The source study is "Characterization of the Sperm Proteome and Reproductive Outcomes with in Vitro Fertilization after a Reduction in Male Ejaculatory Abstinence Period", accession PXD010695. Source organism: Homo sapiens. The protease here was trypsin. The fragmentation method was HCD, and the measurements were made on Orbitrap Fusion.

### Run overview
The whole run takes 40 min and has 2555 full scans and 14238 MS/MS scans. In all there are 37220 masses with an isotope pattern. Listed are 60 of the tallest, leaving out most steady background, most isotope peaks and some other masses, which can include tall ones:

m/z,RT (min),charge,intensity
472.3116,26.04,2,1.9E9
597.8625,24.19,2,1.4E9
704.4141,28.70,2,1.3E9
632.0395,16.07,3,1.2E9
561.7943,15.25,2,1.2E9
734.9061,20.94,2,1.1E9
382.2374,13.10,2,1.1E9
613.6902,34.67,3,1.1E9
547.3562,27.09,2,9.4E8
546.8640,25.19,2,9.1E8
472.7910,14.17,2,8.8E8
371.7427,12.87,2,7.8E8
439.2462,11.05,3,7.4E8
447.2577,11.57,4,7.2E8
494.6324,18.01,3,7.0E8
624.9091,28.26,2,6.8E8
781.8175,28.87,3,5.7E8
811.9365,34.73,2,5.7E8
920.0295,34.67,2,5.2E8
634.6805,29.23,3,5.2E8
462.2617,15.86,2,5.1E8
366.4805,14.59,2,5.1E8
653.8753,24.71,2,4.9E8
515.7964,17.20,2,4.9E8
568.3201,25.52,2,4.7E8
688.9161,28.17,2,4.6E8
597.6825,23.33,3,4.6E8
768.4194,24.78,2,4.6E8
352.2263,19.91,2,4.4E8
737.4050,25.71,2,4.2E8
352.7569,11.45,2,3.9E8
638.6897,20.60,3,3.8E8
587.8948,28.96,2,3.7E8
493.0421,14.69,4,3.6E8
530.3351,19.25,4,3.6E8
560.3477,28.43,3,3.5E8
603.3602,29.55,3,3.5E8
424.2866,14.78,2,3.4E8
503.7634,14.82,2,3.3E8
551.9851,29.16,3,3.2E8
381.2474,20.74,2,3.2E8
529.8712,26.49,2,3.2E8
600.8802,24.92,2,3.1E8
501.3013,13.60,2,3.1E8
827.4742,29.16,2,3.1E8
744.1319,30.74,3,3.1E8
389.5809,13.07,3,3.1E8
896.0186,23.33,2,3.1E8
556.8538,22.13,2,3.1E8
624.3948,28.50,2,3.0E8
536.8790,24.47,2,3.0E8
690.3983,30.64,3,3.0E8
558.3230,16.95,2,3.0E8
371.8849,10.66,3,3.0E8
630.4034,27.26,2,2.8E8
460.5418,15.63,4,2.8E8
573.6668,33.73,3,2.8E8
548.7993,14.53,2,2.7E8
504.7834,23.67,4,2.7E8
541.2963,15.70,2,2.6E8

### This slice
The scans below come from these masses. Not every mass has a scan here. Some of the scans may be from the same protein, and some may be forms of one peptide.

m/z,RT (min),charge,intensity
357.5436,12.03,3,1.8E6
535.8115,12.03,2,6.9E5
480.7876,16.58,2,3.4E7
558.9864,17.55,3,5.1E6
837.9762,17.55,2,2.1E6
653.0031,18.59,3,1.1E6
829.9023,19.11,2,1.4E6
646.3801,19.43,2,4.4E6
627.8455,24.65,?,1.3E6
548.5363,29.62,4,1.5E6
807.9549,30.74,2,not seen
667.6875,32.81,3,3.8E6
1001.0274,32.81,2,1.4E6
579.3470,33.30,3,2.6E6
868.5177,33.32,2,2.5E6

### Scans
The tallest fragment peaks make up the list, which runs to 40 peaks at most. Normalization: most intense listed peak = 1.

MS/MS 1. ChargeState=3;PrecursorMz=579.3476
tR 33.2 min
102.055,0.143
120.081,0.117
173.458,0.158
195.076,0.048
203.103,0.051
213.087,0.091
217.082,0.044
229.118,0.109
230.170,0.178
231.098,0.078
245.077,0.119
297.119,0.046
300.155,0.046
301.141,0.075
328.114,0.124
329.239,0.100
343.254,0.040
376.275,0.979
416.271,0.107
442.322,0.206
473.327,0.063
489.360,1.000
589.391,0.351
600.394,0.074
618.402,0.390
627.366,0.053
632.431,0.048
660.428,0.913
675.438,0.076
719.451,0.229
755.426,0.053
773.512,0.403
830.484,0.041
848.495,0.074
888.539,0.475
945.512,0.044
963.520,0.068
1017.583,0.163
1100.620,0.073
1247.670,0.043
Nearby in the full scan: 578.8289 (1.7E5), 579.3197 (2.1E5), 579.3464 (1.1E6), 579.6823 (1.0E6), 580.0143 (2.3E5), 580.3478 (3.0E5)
Interpretation: (+229.16)-VIFALDETELK(+229.16)
ID confidence: 99%
Peak assignments: y1+ = 376.275, y2+ = 489.360, y3+ = 618.402, y4+ = 719.451, y5+ = 848.495, y6+ = 963.520, b1+ = 329.239, b2+ = 442.322, b3+ = 589.391, b4+ = 660.428, b5+ = 773.512, b6+ = 888.539, b7+ = 1017.583, b9+ = 1247.670, y3-H2O+ = 600.394, y5-H2O+ = 830.484, y6-H2O+ = 945.512, b8-H2O+ = 1100.620, a4+ = 632.431, int. ET-CO = 203.103, int. ET-H2O = 213.087, int. DE-CO = 217.082, int. LD = 229.118, int. ET = 231.098, int. DE = 245.077, int. ALD = 300.155, imm E = 102.055, imm F = 120.081, whole tag = 230.170

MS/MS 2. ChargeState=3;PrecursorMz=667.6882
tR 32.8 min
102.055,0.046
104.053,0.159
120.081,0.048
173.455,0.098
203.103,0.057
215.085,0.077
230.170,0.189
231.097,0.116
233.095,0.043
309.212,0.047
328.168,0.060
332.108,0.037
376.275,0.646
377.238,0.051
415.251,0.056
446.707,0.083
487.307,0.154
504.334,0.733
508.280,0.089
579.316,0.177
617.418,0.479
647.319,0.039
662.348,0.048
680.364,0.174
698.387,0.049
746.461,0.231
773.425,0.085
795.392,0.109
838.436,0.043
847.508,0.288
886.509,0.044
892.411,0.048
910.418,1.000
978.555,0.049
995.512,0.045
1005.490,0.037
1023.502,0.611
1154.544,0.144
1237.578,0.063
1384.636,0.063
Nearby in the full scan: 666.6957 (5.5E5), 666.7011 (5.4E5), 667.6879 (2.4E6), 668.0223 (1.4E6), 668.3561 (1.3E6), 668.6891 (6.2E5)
Interpretation: (+229.16)-FMATN(+0.98)DLMTELQK(+229.16)
ID confidence: 99%
Peak assignments: y1+ = 376.275, y2+ = 504.334, y3+ = 617.418, y3++ = 309.212, y4+ = 746.461, y5+ = 847.508, y6+ = 978.555, b1+ = 377.238, b2+ = 508.280, b3+ = 579.316, b4+ = 680.364, b5+ = 795.392, b6+ = 910.418, b7+ = 1023.502, b8+ = 1154.544, b10+ = 1384.636, y2-NH3+ = 487.307, y5-H2O++ = 415.251, b4-H2O+ = 662.348, b6-H2O+ = 892.411, b7-H2O+ = 1005.490, b9-H2O+ = 1237.578, a7+ = 995.512, int. TE-CO = 203.103, int. MT-H2O = 215.085, int. TE = 231.097, int. MT = 233.095, int. TN(+0.98)D = 332.108, imm E = 102.055, imm M = 104.053, imm F = 120.081, whole tag = 230.170

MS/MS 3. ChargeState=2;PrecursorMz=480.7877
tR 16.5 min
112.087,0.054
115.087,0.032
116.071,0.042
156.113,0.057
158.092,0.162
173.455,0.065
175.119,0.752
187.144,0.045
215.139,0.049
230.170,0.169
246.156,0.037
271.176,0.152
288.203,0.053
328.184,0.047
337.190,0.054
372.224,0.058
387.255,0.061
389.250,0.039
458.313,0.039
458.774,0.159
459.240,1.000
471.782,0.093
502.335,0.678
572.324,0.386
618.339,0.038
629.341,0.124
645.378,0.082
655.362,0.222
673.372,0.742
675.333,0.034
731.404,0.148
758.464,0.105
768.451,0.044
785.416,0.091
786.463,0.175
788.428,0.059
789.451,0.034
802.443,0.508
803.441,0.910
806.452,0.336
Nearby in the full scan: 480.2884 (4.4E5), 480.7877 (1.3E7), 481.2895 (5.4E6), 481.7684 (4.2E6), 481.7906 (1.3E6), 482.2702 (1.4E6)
Interpretation: (+229.16)-GGDITLR
ID confidence: 98%
Peak assignments: y1+ = 175.119, y2+ = 288.203, y3+ = 389.250, y4+ = 502.335, b3+ = 459.240, b4+ = 572.324, b5+ = 673.372, b6+ = 786.463, y1-NH3+ = 158.092, y2-NH3+ = 271.176, y3-NH3+ = 372.224, b5-H2O+ = 655.362, b6-H2O+ = 768.451, a5+ = 645.378, a6+ = 758.464, precursor-H2O++ = 471.782, int. IT-CO = 187.144, int. IT = 215.139, imm R-NH3 = 112.087, whole tag = 230.170

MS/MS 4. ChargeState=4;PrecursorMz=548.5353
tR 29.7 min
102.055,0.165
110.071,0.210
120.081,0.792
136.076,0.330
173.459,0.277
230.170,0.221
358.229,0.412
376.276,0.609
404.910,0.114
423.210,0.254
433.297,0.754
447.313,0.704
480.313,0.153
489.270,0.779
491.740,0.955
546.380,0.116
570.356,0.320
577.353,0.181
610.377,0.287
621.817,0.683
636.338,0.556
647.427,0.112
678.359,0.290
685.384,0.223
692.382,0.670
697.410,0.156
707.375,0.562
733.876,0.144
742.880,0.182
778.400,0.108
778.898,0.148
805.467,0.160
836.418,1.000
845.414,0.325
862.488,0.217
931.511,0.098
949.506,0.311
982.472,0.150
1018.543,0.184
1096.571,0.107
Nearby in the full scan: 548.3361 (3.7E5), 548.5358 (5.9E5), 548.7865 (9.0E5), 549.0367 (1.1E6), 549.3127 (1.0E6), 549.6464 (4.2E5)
Interpretation: (+229.16)-QMFAELFLHC(+57.02)DHGK(+229.16)
ID confidence: 99%
Peak assignments: y1+ = 376.276, y2+ = 433.297, y3+ = 570.356, y4+ = 685.384, y5+ = 845.414, y5++ = 423.210, y6+ = 982.472, y6++ = 491.740, y8++ = 621.817, y9++ = 678.359, y10++ = 742.880, y11++ = 778.400, b1+ = 358.229, b2+ = 489.270, b3+ = 636.338, b4+ = 707.375, b5+ = 836.418, b6+ = 949.506, b7+ = 1096.571, y10-H2O++ = 733.876, imm E = 102.055, imm H = 110.071, imm F = 120.081, whole tag = 230.170, y11++ isotope = 778.898

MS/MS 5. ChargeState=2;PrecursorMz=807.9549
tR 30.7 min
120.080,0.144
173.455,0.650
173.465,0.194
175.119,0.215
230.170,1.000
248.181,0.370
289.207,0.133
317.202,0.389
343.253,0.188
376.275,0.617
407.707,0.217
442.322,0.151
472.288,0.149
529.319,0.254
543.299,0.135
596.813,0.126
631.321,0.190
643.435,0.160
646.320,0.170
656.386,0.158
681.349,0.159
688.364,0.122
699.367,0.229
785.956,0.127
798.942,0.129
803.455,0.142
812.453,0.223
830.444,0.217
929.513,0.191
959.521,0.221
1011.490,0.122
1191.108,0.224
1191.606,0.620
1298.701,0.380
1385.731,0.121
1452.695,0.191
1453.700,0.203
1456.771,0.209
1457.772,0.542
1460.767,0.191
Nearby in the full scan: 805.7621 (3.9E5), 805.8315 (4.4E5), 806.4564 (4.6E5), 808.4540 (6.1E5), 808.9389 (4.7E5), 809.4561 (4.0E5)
Interpretation: (+229.16)-SPELFLC(+57.02)YK(+229.16)
ID confidence: 99%
Peak assignments: y1+ = 376.275, y3+ = 699.367, y4+ = 812.453, y5+ = 959.521, y8+ = 1298.701, b1+ = 317.202, b3+ = 543.299, b4+ = 656.386, b5+ = 803.455, a1+ = 289.207, precursor-H2O++ = 798.942, imm F = 120.080, whole tag = 230.170

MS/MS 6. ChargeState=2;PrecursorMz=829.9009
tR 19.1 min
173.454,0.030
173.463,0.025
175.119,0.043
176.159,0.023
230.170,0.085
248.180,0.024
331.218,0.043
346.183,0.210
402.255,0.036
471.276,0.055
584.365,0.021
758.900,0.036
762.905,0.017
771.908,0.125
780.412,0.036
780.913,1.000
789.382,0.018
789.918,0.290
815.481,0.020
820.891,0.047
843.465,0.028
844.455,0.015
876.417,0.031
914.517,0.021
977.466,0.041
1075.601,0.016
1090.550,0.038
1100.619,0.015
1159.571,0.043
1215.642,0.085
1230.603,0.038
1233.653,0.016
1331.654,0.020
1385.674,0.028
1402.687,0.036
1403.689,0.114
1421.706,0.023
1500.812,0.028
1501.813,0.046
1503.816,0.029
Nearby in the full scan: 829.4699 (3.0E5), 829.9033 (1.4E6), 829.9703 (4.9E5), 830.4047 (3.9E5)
Interpretation: no confident match

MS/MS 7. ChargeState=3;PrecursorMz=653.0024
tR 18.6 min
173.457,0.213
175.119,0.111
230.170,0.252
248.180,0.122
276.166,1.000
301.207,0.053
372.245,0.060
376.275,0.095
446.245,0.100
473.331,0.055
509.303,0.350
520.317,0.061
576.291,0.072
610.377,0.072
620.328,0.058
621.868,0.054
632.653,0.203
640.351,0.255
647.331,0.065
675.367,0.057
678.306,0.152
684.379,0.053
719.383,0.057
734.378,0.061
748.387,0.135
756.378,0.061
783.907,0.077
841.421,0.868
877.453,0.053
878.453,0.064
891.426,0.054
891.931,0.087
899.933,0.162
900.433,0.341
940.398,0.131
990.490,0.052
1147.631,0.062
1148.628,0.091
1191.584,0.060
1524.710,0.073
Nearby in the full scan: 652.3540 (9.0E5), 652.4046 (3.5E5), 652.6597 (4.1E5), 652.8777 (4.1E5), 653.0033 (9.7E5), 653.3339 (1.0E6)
Interpretation: (+229.16)-TDK(+229.16)VDFDSAEDTR
ID confidence: 99%
Peak assignments: y1+ = 175.119, y2+ = 276.166, y6+ = 678.306, y8+ = 940.398, y11++ = 756.378, b2+ = 446.245, b5++ = 509.303, b7++ = 640.351, b9++ = 719.383, b10++ = 783.907, b11++ = 841.421, b6-NH3+ = 1147.631, precursor-NH3+++ = 647.331, whole tag = 230.170

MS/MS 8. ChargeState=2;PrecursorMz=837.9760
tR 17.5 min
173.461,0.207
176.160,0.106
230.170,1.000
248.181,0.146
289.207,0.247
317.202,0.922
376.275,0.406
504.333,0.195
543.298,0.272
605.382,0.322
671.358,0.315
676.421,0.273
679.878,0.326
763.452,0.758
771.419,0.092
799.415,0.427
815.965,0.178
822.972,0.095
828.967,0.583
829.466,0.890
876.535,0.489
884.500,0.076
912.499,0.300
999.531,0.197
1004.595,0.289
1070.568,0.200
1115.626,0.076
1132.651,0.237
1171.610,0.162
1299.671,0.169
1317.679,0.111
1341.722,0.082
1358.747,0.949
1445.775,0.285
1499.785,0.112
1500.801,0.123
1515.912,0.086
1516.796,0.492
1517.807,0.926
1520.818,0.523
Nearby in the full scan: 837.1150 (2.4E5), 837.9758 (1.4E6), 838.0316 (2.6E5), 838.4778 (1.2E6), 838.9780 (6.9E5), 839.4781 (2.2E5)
Interpretation: (+229.16)-SPEQQLSATQK(+229.16)
ID confidence: 99%
Peak assignments: y1+ = 376.275, y2+ = 504.333, y3+ = 605.382, y4+ = 676.421, y5+ = 763.452, y6+ = 876.535, y7+ = 1004.595, y8+ = 1132.651, y10+ = 1358.747, y10++ = 679.878, b1+ = 317.202, b3+ = 543.298, b4+ = 671.358, b5+ = 799.415, b6+ = 912.499, b7+ = 999.531, b8+ = 1070.568, b9+ = 1171.610, b10+ = 1299.671, y8-NH3+ = 1115.626, y10-NH3+ = 1341.722, a1+ = 289.207, a5+ = 771.419, a6+ = 884.500, precursor-H2O++ = 828.967, precursor-NH3++ = 829.466, whole tag = 230.170

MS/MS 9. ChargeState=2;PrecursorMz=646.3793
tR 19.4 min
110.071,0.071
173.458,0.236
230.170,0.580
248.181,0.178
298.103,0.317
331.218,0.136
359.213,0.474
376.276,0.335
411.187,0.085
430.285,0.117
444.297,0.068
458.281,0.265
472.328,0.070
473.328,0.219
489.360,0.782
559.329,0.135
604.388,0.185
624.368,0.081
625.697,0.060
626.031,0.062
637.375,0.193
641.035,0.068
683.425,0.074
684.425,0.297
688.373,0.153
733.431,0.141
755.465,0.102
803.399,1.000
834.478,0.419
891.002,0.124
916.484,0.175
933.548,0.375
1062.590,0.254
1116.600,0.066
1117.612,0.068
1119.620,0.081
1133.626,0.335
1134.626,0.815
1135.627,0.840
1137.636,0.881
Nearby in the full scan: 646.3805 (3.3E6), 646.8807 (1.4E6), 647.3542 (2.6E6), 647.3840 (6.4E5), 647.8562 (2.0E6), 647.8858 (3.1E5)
Interpretation: (+229.16)-EVTEDLK(+229.16)
ID confidence: 99%
Peak assignments: y1+ = 376.276, y2+ = 489.360, y3+ = 604.388, y4+ = 733.431, y5+ = 834.478, y6+ = 933.548, b1+ = 359.213, b2+ = 458.281, b3+ = 559.329, b4+ = 688.373, b5+ = 803.399, b6+ = 916.484, a1+ = 331.218, a2+ = 430.285, precursor-H2O++ = 637.375, whole tag = 230.170

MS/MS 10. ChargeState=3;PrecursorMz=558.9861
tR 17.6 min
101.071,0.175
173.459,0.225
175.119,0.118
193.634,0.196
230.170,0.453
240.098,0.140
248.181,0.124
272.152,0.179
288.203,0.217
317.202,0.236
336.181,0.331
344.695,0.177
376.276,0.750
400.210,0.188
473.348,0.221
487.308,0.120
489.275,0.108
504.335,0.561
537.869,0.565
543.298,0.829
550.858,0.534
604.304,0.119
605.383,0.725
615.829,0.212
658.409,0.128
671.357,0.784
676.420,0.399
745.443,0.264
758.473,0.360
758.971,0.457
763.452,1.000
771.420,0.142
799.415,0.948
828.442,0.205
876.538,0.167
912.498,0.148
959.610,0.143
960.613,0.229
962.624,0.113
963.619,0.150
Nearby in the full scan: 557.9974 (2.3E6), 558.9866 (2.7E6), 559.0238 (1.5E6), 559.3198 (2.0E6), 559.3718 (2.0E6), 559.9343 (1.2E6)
The same neutral mass as scan 8, in a different charge state and at about the same time. Shared peaks include that scan's b5+, b6+, y1+, y2+, y3+, y4+, y5+ and y6+.
Interpretation: (+229.16)-SPEQQLSATQK(+229.16)
ID confidence: 99%
Peak assignments: y1+ = 376.276, y2+ = 504.335, y3+ = 605.383, y4+ = 676.420, y5+ = 763.452, y6+ = 876.538, b1+ = 317.202, b3+ = 543.298, b4+ = 671.357, b5+ = 799.415, b6+ = 912.498, y2-NH3+ = 487.308, y4-H2O+ = 658.409, y5-H2O+ = 745.443, a5+ = 771.420, imm Q = 101.071, whole tag = 230.170

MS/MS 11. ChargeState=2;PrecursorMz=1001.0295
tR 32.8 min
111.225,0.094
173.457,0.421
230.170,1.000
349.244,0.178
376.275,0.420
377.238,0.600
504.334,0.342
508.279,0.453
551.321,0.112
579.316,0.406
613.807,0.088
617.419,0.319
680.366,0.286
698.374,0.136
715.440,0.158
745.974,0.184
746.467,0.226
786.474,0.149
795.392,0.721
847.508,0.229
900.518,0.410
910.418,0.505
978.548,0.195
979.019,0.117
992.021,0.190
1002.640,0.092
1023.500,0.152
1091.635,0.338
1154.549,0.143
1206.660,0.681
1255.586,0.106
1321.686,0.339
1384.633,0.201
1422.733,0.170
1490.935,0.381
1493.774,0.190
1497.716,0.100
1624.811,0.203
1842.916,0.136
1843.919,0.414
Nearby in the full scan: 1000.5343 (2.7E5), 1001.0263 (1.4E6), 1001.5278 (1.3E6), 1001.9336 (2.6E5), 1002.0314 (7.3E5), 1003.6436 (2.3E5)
The same neutral mass as scan 2, at another charge and at about the same time. Recurring here: scan 2's b8+, b10+, y1+, y2+, y3+, y4+, y5+ and y6+.
Interpretation: (+229.16)-FMATN(+0.98)DLMTELQK(+229.16)
ID confidence: 99%
Peak assignments: y1+ = 376.275, y2+ = 504.334, y3+ = 617.419, y4+ = 746.467, y5+ = 847.508, y6+ = 978.548, y7+ = 1091.635, y8+ = 1206.660, y9+ = 1321.686, y10+ = 1422.733, y11+ = 1493.774, y12+ = 1624.811, b1+ = 377.238, b2+ = 508.279, b3+ = 579.316, b4+ = 680.366, b5+ = 795.392, b6+ = 910.418, b7+ = 1023.500, b8+ = 1154.549, b9+ = 1255.586, b10+ = 1384.633, b11+ = 1497.716, a1+ = 349.244, a3+ = 551.321, precursor-H2O++ = 992.021, whole tag = 230.170

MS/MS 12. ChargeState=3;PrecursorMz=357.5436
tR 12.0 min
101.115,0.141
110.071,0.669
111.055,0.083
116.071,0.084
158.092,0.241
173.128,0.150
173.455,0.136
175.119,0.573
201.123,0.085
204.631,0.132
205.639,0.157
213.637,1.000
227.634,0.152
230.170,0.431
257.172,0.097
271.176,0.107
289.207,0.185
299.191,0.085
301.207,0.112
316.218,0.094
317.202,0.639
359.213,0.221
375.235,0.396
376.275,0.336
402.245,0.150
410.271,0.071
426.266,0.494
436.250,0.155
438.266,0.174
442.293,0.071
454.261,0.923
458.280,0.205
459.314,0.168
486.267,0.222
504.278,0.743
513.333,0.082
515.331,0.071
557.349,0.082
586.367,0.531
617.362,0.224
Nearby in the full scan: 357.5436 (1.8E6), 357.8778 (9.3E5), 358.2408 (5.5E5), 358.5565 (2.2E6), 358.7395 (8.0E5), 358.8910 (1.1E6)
Interpretation: (+229.16)-SHIESLR
ID confidence: 99%
Peak assignments: y1+ = 175.119, y3+ = 375.235, y4+ = 504.278, y5+ = 617.362, b1+ = 317.202, b2+ = 454.261, b2++ = 227.634, y1-NH3+ = 158.092, y2-NH3+ = 271.176, y4-H2O+ = 486.267, b2-H2O+ = 436.250, a1+ = 289.207, a2+ = 426.266, int. SL-CO = 173.128, int. SL = 201.123, imm H = 110.071, whole tag = 230.170

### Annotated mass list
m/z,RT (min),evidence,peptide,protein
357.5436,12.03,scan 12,(+229.16)-SHIESLR,EFCAB5
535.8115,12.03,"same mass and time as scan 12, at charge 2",(+229.16)-SHIESLR,EFCAB5
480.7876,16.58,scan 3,(+229.16)-GGDITLR,NDRG2
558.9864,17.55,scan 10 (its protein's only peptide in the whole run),(+229.16)-SPEQQLSATQK(+229.16),KPNA1 (rests on one peptide)
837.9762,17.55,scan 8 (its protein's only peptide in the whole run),(+229.16)-SPEQQLSATQK(+229.16),KPNA1 (rests on one peptide)
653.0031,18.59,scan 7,(+229.16)-TDK(+229.16)VDFDSAEDTR,DENND4C
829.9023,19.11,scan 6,unknown,-
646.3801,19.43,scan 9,(+229.16)-EVTEDLK(+229.16),EFCAB5
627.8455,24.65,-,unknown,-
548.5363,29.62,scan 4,(+229.16)-QMFAELFLHC(+57.02)DHGK(+229.16),EFCAB5
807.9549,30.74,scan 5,(+229.16)-SPELFLC(+57.02)YK(+229.16),DENND4C
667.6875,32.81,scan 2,(+229.16)-FMATN(+0.98)DLMTELQK(+229.16),CAND1
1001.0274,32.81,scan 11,(+229.16)-FMATN(+0.98)DLMTELQK(+229.16),CAND1
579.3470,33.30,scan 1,(+229.16)-VIFALDETELK(+229.16),EFCAB5
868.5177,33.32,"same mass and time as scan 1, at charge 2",(+229.16)-VIFALDETELK(+229.16),EFCAB5

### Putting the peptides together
- Scans 1, 4, 9 and 12: 4 peptides of EF-hand calcium-binding domain-containing protein 5 (EFCAB5, A4FU69). These scans cover residues 97-107, 240-246, 387-400 and 968-974 of its 1503 residues.
- Scans 5 and 7: 2 peptides of DENN domain-containing protein 4C (DENND4C, Q5VZ89). These scans cover residues 82-90 and 661-673 of its 1909 residues.